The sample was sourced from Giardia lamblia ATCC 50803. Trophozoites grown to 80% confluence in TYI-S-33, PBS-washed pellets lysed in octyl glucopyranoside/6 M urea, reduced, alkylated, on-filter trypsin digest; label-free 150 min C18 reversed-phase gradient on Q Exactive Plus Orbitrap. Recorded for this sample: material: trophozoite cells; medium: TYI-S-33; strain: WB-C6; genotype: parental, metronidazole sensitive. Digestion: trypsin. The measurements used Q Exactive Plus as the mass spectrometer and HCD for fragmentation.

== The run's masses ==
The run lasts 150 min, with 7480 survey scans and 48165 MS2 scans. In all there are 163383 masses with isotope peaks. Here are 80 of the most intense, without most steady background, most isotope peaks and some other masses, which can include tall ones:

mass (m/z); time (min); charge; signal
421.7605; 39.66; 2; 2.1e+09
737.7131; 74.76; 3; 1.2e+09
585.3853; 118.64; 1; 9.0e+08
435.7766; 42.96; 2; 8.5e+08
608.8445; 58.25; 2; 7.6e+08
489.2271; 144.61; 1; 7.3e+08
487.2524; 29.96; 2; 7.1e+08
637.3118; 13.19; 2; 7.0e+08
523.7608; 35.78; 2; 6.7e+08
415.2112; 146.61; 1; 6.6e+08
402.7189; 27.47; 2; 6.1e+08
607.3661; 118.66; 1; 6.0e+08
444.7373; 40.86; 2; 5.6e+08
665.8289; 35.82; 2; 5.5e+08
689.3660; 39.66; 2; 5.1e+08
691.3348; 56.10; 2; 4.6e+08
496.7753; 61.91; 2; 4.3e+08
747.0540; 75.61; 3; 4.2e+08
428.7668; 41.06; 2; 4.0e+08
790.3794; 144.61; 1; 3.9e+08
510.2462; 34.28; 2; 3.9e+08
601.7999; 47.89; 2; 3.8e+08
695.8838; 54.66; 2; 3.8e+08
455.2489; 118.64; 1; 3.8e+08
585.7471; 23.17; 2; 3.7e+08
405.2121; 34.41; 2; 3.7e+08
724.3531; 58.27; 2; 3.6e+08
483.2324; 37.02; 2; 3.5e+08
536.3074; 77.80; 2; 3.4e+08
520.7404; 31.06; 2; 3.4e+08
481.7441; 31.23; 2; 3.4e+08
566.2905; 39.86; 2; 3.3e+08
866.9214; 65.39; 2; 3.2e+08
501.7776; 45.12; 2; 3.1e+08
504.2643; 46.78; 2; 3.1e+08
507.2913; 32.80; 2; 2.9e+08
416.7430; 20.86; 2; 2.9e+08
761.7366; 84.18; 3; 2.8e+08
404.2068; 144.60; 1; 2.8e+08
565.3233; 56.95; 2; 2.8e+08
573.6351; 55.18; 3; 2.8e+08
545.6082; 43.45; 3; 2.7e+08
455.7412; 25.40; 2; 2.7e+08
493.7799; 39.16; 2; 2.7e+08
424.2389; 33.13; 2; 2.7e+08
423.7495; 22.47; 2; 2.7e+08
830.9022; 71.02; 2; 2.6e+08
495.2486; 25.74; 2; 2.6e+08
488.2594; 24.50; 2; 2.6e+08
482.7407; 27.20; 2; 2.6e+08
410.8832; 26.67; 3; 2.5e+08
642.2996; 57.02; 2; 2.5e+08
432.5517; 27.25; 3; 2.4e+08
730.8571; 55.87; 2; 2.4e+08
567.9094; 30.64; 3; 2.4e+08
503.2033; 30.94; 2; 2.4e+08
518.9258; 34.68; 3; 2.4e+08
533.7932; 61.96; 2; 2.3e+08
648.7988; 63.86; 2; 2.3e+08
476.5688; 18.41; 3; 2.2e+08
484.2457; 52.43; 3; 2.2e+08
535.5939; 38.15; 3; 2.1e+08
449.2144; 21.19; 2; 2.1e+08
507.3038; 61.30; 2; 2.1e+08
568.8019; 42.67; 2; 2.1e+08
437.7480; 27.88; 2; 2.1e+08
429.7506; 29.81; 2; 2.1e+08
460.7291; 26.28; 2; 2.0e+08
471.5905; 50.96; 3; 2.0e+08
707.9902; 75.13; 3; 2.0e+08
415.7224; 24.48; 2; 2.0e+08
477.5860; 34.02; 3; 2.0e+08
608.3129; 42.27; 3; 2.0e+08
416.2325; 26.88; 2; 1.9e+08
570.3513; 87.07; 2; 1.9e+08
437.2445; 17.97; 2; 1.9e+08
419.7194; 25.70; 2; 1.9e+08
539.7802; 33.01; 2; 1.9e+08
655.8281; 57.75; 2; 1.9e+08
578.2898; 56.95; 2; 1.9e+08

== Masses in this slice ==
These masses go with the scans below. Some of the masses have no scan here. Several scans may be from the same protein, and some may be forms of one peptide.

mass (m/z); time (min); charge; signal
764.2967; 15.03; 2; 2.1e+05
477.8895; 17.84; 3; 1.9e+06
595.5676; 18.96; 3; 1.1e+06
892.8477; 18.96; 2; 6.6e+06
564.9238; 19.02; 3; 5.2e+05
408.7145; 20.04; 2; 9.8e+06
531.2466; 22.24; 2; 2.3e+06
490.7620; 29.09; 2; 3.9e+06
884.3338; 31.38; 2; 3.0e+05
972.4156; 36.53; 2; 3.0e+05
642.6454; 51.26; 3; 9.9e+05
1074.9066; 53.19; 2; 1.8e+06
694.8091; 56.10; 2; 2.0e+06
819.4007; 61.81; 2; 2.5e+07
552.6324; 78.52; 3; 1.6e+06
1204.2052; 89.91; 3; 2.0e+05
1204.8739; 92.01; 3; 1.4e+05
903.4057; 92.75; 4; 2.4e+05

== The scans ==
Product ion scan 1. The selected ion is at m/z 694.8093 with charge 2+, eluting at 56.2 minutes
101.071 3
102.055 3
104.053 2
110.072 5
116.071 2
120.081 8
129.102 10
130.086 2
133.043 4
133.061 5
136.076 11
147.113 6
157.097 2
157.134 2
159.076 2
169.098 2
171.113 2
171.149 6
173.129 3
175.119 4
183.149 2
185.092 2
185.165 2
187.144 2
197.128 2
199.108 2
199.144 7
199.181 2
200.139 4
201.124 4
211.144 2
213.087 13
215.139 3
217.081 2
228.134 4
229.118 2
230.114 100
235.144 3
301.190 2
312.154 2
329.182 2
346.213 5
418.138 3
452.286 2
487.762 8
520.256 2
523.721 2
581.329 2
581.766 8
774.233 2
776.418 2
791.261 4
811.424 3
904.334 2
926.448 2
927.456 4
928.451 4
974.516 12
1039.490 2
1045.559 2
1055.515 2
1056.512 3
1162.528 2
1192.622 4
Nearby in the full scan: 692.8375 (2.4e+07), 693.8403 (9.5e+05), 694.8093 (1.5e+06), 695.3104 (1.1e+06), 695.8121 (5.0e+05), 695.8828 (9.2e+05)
Likeliest peptide: C(cam)AADSDNGIVGVPN (highly likely, 90%)
Peak annotations: y1 (133.06) | y2 (230.11) | y3 (329.18) | b4 (418.14) | b8 (791.26) | y2-NH3 (213.09) | y3-NH3 (312.15) | y6-NH3 (581.33) | b8-NH3 (774.23) | a1 (133.04) | int(VG-CO) (129.10) | int(VG) (157.10) | int(GI) (171.11) | int(VP) (197.13)

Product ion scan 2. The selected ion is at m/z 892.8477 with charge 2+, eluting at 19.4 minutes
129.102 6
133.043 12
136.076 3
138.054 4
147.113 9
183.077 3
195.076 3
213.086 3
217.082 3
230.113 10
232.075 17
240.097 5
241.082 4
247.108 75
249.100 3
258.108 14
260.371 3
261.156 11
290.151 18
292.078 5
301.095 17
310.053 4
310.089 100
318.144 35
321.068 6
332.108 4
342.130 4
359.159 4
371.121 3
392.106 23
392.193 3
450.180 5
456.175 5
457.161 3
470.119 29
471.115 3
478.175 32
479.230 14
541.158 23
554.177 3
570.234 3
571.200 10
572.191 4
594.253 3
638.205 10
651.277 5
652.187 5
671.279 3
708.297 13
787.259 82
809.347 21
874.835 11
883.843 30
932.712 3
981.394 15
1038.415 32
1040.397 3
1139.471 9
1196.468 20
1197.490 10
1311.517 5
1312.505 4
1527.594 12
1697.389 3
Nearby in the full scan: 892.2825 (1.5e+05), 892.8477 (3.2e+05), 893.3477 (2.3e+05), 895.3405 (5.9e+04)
Likeliest peptide: QETDDGTGGDTGGDSMNK (almost certain, 99%)
Peak annotations: y1 (147.11) | y2 (261.16) | y3 (392.19) | y4 (479.23) | y5 (594.25) | y6 (651.28) | y7 (708.30) | y8 (809.35) | y10 (981.39) | y11 (1038.42) | y12 (1139.47) | y12 2+ (570.23) | y13 (1196.47) | y14 (1311.52) | y16 (1527.59) | b2 (258.11) | b3 (359.16) | y1-H2O (129.10) | b2-H2O (240.10) | b2-NH3 (241.08) | b3-NH3 (342.13) | b4-H2O (456.18) | b4-NH3 (457.16) | b5-H2O (571.20) | b5-NH3 (572.19) | b8-NH3 (787.26) | a2 (230.11) | precursor-H2O 2+ (883.84) | int(TD) (217.08) | int(TDD) (332.11)

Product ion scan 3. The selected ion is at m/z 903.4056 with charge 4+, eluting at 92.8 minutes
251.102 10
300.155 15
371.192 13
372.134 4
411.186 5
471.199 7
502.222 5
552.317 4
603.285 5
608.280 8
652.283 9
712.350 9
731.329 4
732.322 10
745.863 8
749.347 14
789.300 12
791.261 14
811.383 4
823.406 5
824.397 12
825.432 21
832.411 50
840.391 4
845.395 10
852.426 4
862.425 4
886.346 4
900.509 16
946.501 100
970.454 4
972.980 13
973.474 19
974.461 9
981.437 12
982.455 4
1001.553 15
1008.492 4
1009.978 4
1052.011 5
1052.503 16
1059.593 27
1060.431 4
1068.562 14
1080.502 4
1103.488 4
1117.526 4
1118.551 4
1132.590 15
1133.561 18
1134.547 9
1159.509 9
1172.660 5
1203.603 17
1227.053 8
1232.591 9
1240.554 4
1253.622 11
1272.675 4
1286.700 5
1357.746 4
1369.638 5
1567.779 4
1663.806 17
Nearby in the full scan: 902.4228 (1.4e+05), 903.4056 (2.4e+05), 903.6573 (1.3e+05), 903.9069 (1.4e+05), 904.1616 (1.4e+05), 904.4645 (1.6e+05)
Likeliest peptide: C(cam)AADSDNGIVGVPNC(cam)VSC(cam)APPTN(deam)GQGSVIC(cam)YITR (highly likely, 85%) or none of these (less likely, 15%)
Peak annotations: y4 (552.32) | y5 (712.35) | y6 (825.43) | y9 (1068.56) | y11 (1253.62) | y15 (1663.81) | y15 2+ (832.41) | b8 (791.26) | b11 (1060.43) | b12 (1159.51) | y15-H2O 2+ (823.41) | y18-H2O 2+ (982.46) | b9-H2O (886.35) | int(PNC(cam)) (372.13) | int(PPTN(deam)) (411.19)

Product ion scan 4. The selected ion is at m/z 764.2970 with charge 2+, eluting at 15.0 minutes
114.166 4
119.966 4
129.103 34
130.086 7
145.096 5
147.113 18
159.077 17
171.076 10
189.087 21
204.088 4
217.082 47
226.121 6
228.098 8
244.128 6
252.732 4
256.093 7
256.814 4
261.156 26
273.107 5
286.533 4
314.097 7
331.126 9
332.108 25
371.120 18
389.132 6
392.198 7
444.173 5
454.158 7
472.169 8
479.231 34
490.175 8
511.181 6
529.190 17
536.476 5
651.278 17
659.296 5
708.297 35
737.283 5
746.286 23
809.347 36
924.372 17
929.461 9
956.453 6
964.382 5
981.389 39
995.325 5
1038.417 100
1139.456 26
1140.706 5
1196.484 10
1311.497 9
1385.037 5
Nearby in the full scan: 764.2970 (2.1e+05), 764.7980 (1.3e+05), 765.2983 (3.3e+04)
Relative to scan 2, this peptide measures about 257.10 Da lighter. Recurring here: scan 2's y6, y7, y8, y10, y11, y12, y13 and y14.
Likeliest peptide: TDDGTGGDTGGDSMNK (almost certain, 99%)
Peak annotations: y1 (147.11) | y2 (261.16) | y3 (392.20) | y4 (479.23) | y6 (651.28) | y7 (708.30) | y8 (809.35) | y9 (924.37) | y10 (981.39) | y11 (1038.42) | y12 (1139.46) | y13 (1196.48) | y14 (1311.50) | b2 (217.08) | b3 (332.11) | b4 (389.13) | b5 (490.18) | y1-H2O (129.10) | y1-NH3 (130.09) | y2-NH3 (244.13) | b3-H2O (314.10) | b4-H2O (371.12) | b5-H2O (472.17) | b6-H2O (529.19) | a2 (189.09) | int(GT) (159.08) | int(DGTG) (331.13)

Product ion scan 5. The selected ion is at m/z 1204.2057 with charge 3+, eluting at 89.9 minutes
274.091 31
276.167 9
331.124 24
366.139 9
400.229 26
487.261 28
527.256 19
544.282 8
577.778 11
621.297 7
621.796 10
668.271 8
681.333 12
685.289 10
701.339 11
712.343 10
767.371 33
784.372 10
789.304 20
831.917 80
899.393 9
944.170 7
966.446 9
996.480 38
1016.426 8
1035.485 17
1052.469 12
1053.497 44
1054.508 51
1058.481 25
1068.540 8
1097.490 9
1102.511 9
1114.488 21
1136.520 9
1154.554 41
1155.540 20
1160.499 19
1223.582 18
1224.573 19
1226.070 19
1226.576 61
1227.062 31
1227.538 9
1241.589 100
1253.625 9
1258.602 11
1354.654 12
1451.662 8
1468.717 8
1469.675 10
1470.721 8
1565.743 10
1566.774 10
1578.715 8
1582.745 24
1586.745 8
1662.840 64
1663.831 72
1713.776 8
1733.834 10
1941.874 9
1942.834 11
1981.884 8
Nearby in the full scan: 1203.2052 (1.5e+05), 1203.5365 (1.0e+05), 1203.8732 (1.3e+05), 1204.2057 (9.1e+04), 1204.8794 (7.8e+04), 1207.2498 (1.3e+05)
Same neutral mass as scan 3, at another charge, but 3 min earlier. A modification may sit on another residue here, which would move the fragments between the two sites. Shared peaks include scan 3's y5, y9 and y11.
Likeliest peptide: C(cam)AADSDN(deam)GIVGVPNC(cam)VSC(cam)APPTNGQGSVIC(cam)YITR (more likely than not, 80%) or none of these (less likely, 20%)
Peak annotations: y2 (276.17) | y5 (712.34) | y9 (1068.54) | y11 (1253.63) | y13 (1468.72) | y14 (1565.74) | y15 (1662.84) | y15 2+ (831.92) | y16 (1733.83) | y22 2+ (1226.07) | b12 (1160.50) | y15 isotope (1663.83)

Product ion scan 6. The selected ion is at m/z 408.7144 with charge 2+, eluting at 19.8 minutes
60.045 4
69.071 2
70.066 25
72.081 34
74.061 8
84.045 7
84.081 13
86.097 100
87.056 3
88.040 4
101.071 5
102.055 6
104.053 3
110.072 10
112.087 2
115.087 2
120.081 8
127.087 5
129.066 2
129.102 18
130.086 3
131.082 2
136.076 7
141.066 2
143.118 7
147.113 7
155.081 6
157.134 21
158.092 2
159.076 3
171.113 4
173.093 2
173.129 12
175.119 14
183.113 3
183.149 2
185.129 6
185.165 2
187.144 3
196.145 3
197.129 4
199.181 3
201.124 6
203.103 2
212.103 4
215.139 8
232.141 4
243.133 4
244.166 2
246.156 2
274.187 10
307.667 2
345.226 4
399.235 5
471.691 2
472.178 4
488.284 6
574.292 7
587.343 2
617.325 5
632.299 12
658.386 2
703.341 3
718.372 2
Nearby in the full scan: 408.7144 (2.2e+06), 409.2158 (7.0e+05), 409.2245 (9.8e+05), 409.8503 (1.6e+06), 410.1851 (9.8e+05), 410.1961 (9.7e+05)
Likeliest peptide: LENDIGR (about even, 60%) or none of these (about even, 40%)
Peak annotations: y1 (175.12) | y2 (232.14) | y3 (345.23) | y5 (574.29) | y6 (703.34) | b2 (243.13) | y1-NH3 (158.09) | a2 (215.14) | Imm-E-H2O (84.05) | Imm-L/I (86.10) | Imm-N (87.06) | Imm-D (88.04) | Imm-E (102.06) | Imm-R-NH3 (112.09)

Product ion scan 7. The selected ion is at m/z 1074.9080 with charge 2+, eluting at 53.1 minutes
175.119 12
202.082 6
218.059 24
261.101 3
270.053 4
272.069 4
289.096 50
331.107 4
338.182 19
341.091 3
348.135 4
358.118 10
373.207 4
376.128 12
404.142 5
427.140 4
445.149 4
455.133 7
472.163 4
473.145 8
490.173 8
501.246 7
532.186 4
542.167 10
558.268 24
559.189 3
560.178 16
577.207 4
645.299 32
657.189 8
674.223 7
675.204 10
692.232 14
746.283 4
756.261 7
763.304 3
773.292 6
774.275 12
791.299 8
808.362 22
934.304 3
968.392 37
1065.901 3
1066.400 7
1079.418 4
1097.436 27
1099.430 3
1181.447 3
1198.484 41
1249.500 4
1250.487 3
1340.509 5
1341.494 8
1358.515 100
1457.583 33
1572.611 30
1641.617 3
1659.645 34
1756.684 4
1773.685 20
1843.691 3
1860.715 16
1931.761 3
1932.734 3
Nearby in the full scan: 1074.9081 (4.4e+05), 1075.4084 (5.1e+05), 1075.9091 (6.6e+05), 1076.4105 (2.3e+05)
Likeliest peptide: C(cam)GASNSDVC(cam)TEC(cam)YSGYYR (almost certain, 99%)
Peak annotations: y1 (175.12) | y2 (338.18) | y3 (501.25) | y4 (558.27) | y5 (645.30) | y6 (808.36) | y7 (968.39) | y8 (1097.44) | y9 (1198.48) | y10 (1358.52) | y11 (1457.58) | y12 (1572.61) | y13 (1659.65) | y14 (1773.69) | y15 (1860.72) | y16 (1931.76) | b2 (218.06) | b3 (289.10) | b4 (376.13) | b5 (490.17) | b6 (577.21) | b7 (692.23) | b8 (791.30) | y8-H2O (1079.42) | y9-NH3 (1181.45) | y10-H2O (1340.51) | y10-NH3 (1341.49) | y15-NH3 (1843.69) | b4-H2O (358.12) | b5-H2O (472.16) | b5-NH3 (473.15) | b6-H2O (559.19) | b6-NH3 (560.18) | b7-H2O (674.22) | b7-NH3 (675.20) | b8-H2O (773.29) | b8-NH3 (774.28) | b9-NH3 (934.30) | a3 (261.10) | a4 (348.14) | a8 (763.30) | precursor-H2O 2+ (1065.90) | precursor-NH3 2+ (1066.40) | int(SN) (202.08) | int(SNSD) (404.14)

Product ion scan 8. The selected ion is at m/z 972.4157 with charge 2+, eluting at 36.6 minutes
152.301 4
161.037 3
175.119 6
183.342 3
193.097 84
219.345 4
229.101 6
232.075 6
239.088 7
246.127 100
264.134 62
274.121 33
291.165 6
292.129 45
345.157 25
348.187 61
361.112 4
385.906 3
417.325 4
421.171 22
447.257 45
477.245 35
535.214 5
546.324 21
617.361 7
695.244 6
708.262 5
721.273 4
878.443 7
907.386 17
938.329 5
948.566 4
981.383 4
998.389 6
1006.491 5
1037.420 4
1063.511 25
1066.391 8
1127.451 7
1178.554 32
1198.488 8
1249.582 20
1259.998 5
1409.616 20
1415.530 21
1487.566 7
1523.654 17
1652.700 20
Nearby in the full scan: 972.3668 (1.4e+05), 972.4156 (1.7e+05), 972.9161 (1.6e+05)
Likeliest peptide: (cam)-YAENC(cam)ADGQC(cam)TAVVGGSK (more likely than not, 65%) or none of these (less likely, 35%)
Peak annotations: y3 (291.17) | y4 (348.19) | y5 (447.26) | y6 (546.32) | y7 (617.36) | y9 (878.44) | y10 (1006.49) | y11 (1063.51) | y12 (1178.55) | y13 (1249.58) | y14 (1409.62) | y15 (1523.65) | y16 (1652.70) | b2 (292.13) | b3 (421.17) | b4 (535.21) | b5 (695.24) | b8 (938.33) | b9 (1066.39) | b2-H2O (274.12) | a1 (193.10) | a2 (264.13) | int(C(cam)A) (232.08)

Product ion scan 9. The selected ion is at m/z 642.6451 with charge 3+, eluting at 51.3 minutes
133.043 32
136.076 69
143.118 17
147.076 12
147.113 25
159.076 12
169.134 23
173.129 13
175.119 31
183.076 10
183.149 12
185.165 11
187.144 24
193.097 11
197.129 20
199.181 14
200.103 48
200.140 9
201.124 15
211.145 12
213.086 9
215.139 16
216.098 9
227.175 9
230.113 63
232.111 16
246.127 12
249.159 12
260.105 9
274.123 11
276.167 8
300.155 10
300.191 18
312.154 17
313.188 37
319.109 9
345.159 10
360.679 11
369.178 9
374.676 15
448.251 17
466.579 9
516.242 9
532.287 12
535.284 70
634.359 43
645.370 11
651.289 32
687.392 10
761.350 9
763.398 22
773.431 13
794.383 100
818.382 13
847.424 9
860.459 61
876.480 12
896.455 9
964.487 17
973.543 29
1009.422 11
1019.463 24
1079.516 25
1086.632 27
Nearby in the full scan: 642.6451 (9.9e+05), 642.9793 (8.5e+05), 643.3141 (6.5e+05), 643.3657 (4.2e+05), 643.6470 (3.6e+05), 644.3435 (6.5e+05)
Likeliest peptide: C(cam)KAGYAPVDGIC(cam)VSTATR (almost certain, 99%)
Peak annotations: y1 (175.12) | y2 (276.17) | y4 (448.25) | y5 (535.28) | y6 (634.36) | y7 (794.38) | y9 (964.49) | y10 (1079.52) | b6 (651.29) | b7 2+ (374.68) | b10 (1019.46) | a1 (133.04) | int(PVD) (312.15) | int(PVDG) (369.18) | Imm-Y (136.08)

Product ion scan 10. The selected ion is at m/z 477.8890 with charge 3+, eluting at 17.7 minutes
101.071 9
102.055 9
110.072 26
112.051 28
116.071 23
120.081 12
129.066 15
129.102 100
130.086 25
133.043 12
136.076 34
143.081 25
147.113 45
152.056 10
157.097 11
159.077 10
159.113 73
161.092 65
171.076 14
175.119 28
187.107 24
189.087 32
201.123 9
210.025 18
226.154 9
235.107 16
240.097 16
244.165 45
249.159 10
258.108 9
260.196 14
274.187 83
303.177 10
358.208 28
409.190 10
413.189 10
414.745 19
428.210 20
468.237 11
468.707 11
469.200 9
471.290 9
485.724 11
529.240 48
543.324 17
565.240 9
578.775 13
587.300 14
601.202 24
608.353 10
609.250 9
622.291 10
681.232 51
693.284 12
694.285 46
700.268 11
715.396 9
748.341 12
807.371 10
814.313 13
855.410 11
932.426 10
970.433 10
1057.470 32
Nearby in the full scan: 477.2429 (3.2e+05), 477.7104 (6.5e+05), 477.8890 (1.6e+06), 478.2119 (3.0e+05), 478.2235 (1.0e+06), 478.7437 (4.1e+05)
Likeliest peptide: TSSVSDSC(cam)HINPK (almost certain, 99%)
Peak annotations: y1 (147.11) | y2 (244.17) | y3 (358.21) | y4 (471.29) | y5 (608.35) | y7 (855.41) | y7 2+ (428.21) | y8 (970.43) | y8 2+ (485.72) | y9 (1057.47) | y9 2+ (529.24) | y10 2+ (578.78) | y11 2+ (622.29) | b2 (189.09) | y1-H2O (129.10) | y1-NH3 (130.09) | y2-H2O (226.15) | b2-H2O (171.08) | b3-H2O (258.11) | a2 (161.09) | Imm-H (110.07) | Imm-C(cam) (133.04)

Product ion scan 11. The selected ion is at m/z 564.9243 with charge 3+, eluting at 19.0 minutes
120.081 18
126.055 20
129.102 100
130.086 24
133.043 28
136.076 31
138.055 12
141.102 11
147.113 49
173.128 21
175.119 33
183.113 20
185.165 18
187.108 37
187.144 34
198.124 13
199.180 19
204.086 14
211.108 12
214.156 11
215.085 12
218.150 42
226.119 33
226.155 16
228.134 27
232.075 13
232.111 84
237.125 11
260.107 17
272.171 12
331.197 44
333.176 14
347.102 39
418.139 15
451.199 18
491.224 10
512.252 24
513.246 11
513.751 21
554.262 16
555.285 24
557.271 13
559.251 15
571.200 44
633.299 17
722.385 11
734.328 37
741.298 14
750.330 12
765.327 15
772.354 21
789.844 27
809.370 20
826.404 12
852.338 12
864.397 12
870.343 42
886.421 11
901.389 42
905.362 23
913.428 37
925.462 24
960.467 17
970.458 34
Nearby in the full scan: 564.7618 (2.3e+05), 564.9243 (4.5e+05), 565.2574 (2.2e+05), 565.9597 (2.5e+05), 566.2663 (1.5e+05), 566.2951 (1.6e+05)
Likeliest peptide: PQSDGTHGSSTSGYGVR (highly likely, 90%)
Peak annotations: y1 (175.12) | y8 (826.40) | y10 (970.46) | y11 2+ (554.26) | y13 2+ (633.30) | y15 2+ (734.33) | b2 (226.12) | y16-NH3 2+ (789.84) | a2 (198.12) | precursor-NH3 3+ (559.25) | Imm-Y (136.08)

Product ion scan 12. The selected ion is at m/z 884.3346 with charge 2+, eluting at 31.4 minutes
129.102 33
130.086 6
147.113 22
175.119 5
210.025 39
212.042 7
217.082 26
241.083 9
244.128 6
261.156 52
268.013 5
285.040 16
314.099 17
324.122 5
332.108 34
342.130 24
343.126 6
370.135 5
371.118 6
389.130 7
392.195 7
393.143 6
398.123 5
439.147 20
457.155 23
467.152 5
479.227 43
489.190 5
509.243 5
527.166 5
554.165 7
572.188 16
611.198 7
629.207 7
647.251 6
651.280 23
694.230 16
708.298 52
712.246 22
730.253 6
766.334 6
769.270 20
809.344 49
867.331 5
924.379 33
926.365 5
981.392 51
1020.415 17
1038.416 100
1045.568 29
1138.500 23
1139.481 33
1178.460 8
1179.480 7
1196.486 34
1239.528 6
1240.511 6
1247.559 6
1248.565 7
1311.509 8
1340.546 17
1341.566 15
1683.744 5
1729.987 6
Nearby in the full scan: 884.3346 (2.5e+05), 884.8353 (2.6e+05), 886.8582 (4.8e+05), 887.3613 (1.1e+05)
Relative to scan 2, the neutral mass is about 17.03 Da lighter. The peaks in common include scan 2's y6, y7, y8, y10, y11, y12, y13 and y14. Shifted by that mass: scan 2's b2 to 241.08, b3 to 342.13.
Likeliest peptide: (pyro)-QETDDGTGGDTGGDSMNK (almost certain, 99%)
Peak annotations: y1 (147.11) | y2 (261.16) | y3 (392.20) | y4 (479.23) | y6 (651.28) | y7 (708.30) | y8 (809.34) | y9 (924.38) | y10 (981.39) | y11 (1038.42) | y12 (1139.48) | y13 (1196.49) | y14 (1311.51) | b2 (241.08) | b3 (342.13) | b4 (457.16) | b5 (572.19) | b6 (629.21) | b7 (730.25) | y1-H2O (129.10) | y1-NH3 (130.09) | y2-NH3 (244.13) | y11-H2O (1020.42) | y13-H2O (1178.46) | y13-NH3 (1179.48) | y14-H2O 2+ (647.25) | b3-H2O (324.12) | b4-H2O (439.15) | b5-H2O (554.17) | b6-H2O (611.20) | b7-H2O (712.25) | b8-H2O (769.27) | int(TD) (217.08) | int(TDD-H2O) (314.10) | int(TDD) (332.11) | int(TDDG) (389.13)

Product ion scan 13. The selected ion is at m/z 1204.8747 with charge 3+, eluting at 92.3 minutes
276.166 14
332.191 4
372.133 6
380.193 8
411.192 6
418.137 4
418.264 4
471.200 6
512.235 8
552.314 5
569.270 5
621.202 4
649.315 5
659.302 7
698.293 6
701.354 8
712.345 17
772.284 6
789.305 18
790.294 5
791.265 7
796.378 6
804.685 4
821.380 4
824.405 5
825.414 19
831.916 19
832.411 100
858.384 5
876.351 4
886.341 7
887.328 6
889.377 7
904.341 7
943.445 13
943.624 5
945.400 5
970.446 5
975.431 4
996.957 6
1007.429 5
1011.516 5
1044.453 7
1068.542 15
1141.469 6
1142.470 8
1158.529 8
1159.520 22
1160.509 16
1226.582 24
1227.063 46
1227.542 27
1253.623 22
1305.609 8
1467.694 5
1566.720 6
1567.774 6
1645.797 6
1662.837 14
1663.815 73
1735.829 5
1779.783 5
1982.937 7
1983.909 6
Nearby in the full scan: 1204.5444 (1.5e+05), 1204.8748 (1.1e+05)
Likeliest peptide: C(cam)AADSDNGIVGVPNC(cam)VSC(cam)APPTN(deam)GQGSVIC(cam)YITR isolated at M+2 (highly likely, 85%) or C(cam)AADSDNGIVGVPN(deam)C(cam)VSC(cam)APPTNGQGSVIC(cam)YITR isolated at M+2 (less likely, 5%)
Peak annotations (first sequence): y2 (276.17) | y4 (552.31) | y5 (712.35) | y6 (825.41) | y8 (1011.52) | y9 (1068.54) | y11 (1253.62) | y15 (1663.82) | y15 2+ (832.41) | b4 (418.14) | b8 (791.27) | b9 (904.34) | b12 (1159.52) | y15-H2O (1645.80) | b9-H2O (886.34) | b9-NH3 (887.33) | b12-NH3 (1142.47) | a9 (876.35) | int(PNC(cam)) (372.13) | int(VPNC(cam)) (471.20)

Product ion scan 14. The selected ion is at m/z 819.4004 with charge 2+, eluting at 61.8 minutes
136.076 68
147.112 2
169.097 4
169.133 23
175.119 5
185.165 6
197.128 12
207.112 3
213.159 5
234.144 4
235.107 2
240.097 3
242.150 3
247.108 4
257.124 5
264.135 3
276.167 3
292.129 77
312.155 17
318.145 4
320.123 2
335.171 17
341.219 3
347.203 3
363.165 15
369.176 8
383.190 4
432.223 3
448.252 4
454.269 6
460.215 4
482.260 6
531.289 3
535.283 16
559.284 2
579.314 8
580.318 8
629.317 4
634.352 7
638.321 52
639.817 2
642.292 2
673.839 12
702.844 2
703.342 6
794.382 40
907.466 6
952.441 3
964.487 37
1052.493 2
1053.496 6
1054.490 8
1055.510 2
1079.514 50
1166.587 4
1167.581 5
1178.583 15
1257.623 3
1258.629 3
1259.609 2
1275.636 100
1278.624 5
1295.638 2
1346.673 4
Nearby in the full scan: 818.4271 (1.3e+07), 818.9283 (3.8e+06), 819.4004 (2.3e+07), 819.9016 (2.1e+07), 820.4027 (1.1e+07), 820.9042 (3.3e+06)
Against scan 9, this peptide measures about 288.13 Da lighter. Shared peaks include that scan's y1, y2, y4, y5, y6, y7, y9 and y10. Shifted by that mass: scan 9's b6 to 363.17 (b4 here).
Likeliest peptide: AGYAPVDGIC(cam)VSTATR (almost certain, 99%)
Peak annotations: y1 (175.12) | y2 (276.17) | y3 (347.20) | y4 (448.25) | y5 (535.28) | y6 (634.35) | y7 (794.38) | y8 (907.47) | y9 (964.49) | y10 (1079.51) | y11 (1178.58) | y12 (1275.64) | y12 2+ (638.32) | y13 (1346.67) | y13 2+ (673.84) | b3 (292.13) | b4 (363.17) | b5 (460.22) | b6 (559.28) | y12-H2O (1257.62) | y12-H2O 2+ (629.32) | a3 (264.14) | a4 (335.17) | a5 (432.22) | a6 (531.29) | int(AP) (169.10) | int(PV-CO) (169.13) | int(PV) (197.13) | int(YA-CO) (207.11) | int(YA) (235.11) | int(PVD) (312.16) | int(PVDG) (369.18) | int(APVD) (383.19) | int(PVDGI) (482.26) | int(PVDGIC(cam)) (642.29) | Imm-Y (136.08) | y12-H2O isotope (1258.63)

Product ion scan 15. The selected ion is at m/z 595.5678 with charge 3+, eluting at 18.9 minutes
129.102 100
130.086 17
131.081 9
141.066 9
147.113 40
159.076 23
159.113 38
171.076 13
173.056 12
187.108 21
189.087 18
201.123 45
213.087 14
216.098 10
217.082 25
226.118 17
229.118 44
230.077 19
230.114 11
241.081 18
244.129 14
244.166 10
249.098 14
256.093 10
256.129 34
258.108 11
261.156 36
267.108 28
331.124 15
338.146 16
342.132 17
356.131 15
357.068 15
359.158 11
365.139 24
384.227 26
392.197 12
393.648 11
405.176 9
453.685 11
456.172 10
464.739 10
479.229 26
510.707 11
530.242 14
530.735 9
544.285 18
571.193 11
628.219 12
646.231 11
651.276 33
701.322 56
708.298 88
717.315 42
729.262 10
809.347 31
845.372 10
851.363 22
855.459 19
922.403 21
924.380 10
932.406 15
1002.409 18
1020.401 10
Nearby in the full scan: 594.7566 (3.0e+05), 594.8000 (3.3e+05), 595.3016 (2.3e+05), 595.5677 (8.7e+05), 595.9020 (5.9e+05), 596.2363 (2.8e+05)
Same neutral mass as scan 2, in a different charge state and at about the same time. Shared peaks include scan 2's b3, y1, y2, y3, y4, y6, y7 and y8.
Likeliest peptide: QETDDGTGGDTGGDSMNK (almost certain, 99%)
Peak annotations: y1 (147.11) | y2 (261.16) | y2 2+ (131.08) | y3 (392.20) | y4 (479.23) | y6 (651.28) | y7 (708.30) | y8 (809.35) | y8 2+ (405.18) | y9 (924.38) | b2 (258.11) | b3 (359.16) | b6 (646.23) | y1-H2O (129.10) | y1-NH3 (130.09) | y2-NH3 (244.13) | y9-H2O 2+ (453.69) | y11-H2O (1020.40) | y11-H2O 2+ (510.71) | b2-NH3 (241.08) | b3-NH3 (342.13) | b4-H2O (456.17) | b6-H2O (628.22) | b7-H2O (729.26) | a2 (230.11) | int(GTG) (216.10) | int(GGD) (230.08) | int(DGTG) (331.12)

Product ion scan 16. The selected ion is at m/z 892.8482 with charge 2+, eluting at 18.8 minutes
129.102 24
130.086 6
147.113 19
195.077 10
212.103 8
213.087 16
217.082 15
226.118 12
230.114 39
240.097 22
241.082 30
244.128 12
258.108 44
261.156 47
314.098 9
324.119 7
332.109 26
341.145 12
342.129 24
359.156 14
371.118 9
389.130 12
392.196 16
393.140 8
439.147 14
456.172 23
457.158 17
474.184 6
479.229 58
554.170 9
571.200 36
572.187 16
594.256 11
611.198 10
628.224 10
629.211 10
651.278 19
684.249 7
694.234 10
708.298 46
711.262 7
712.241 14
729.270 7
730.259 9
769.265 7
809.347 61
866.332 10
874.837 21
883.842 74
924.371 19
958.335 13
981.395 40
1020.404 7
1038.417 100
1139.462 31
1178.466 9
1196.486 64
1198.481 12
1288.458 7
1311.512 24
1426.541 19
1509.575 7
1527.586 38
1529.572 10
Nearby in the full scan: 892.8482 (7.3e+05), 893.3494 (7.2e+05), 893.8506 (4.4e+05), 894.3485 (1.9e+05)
Same neutral mass as scan 15, in a different charge state and at about the same time. Recurring here: scan 15's y1, y2, y3, y4, y6, y7, y8 and y9.
Likeliest peptide: QETDDGTGGDTGGDSMNK (almost certain, 99%)
Peak annotations: y1 (147.11) | y2 (261.16) | y3 (392.20) | y4 (479.23) | y5 (594.26) | y6 (651.28) | y7 (708.30) | y8 (809.35) | y9 (924.37) | y10 (981.40) | y11 (1038.42) | y12 (1139.46) | y13 (1196.49) | y14 (1311.51) | y15 (1426.54) | y16 (1527.59) | b2 (258.11) | b3 (359.16) | b4 (474.18) | y1-H2O (129.10) | y1-NH3 (130.09) | y2-NH3 (244.13) | y11-H2O (1020.40) | y13-H2O (1178.47) | y16-H2O (1509.58) | b2-H2O (240.10) | b2-NH3 (241.08) | b3-H2O (341.15) | b3-NH3 (342.13) | b4-H2O (456.17) | b4-NH3 (457.16) | b5-H2O (571.20) | b5-NH3 (572.19) | b6-H2O (628.22) | b6-NH3 (629.21) | b7-H2O (729.27) | b7-NH3 (730.26) | b10-H2O (958.34) | b14-H2O (1288.46) | a2 (230.11) | precursor-H2O 2+ (883.84) | int(TD) (217.08) | int(TDD-H2O) (314.10) | int(TDD) (332.11) | int(TDDG) (389.13)

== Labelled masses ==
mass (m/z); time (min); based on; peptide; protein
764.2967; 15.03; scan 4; TDDGTGGDTGGDSMNK; VSP (A8BBQ0)
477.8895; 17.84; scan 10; TSSVSDSC(cam)HINPK; Uncharacterized protein (A8BPW9)
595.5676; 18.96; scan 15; QETDDGTGGDTGGDSMNK; VSP (A8BBQ0)
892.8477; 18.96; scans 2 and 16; QETDDGTGGDTGGDSMNK; VSP (A8BBQ0)
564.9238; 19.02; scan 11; PQSDGTHGSSTSGYGVR; Uncharacterized protein (A8BPW9)
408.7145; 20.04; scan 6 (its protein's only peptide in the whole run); LENDIGR (uncertain); N-terminal acetyltransferase B complex catalytic subunit (A8BQW5), if the peptide is right (rests on one peptide)
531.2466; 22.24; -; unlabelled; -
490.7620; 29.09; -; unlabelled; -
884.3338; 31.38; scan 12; (pyro)-QETDDGTGGDTGGDSMNK; VSP (A8BBQ0)
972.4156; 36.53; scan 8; (cam)-YAENC(cam)ADGQC(cam)TAVVGGSK (uncertain); VSP (A8BBQ0), if the peptide is right
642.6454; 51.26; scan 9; C(cam)KAGYAPVDGIC(cam)VSTATR; VSP (A8BBQ0)
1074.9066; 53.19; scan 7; C(cam)GASNSDVC(cam)TEC(cam)YSGYYR; VSP (A8BBQ0)
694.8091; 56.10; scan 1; C(cam)AADSDNGIVGVPN; VSP (A8BBQ0)
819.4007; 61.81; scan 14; AGYAPVDGIC(cam)VSTATR; VSP (A8BBQ0)
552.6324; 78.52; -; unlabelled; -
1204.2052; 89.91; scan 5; C(cam)AADSDN(deam)GIVGVPNC(cam)VSC(cam)APPTNGQGSVIC(cam)YITR (uncertain); VSP (A8BBQ0), if the peptide is right
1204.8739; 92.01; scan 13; C(cam)AADSDNGIVGVPNC(cam)VSC(cam)APPTN(deam)GQGSVIC(cam)YITR isolated at M+2; VSP (A8BBQ0)
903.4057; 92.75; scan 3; C(cam)AADSDNGIVGVPNC(cam)VSC(cam)APPTN(deam)GQGSVIC(cam)YITR; VSP (A8BBQ0)

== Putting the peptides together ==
- Scans 1, 2, 3, 4, 7, 9, 12, 13, 14, 15 and 16: 7 peptides of VSP (GL50803_0041472, A8BBQ0). These scans cover residues 385-402, 474-491 and 500-551 of its 587 residues. Scans 5 and 8 may belong here too.
- Scans 10 and 11: 2 peptides of Uncharacterized protein (GL50803_0012229, A8BPW9). These scans cover residues 172-188 and 240-252 of its 279 residues.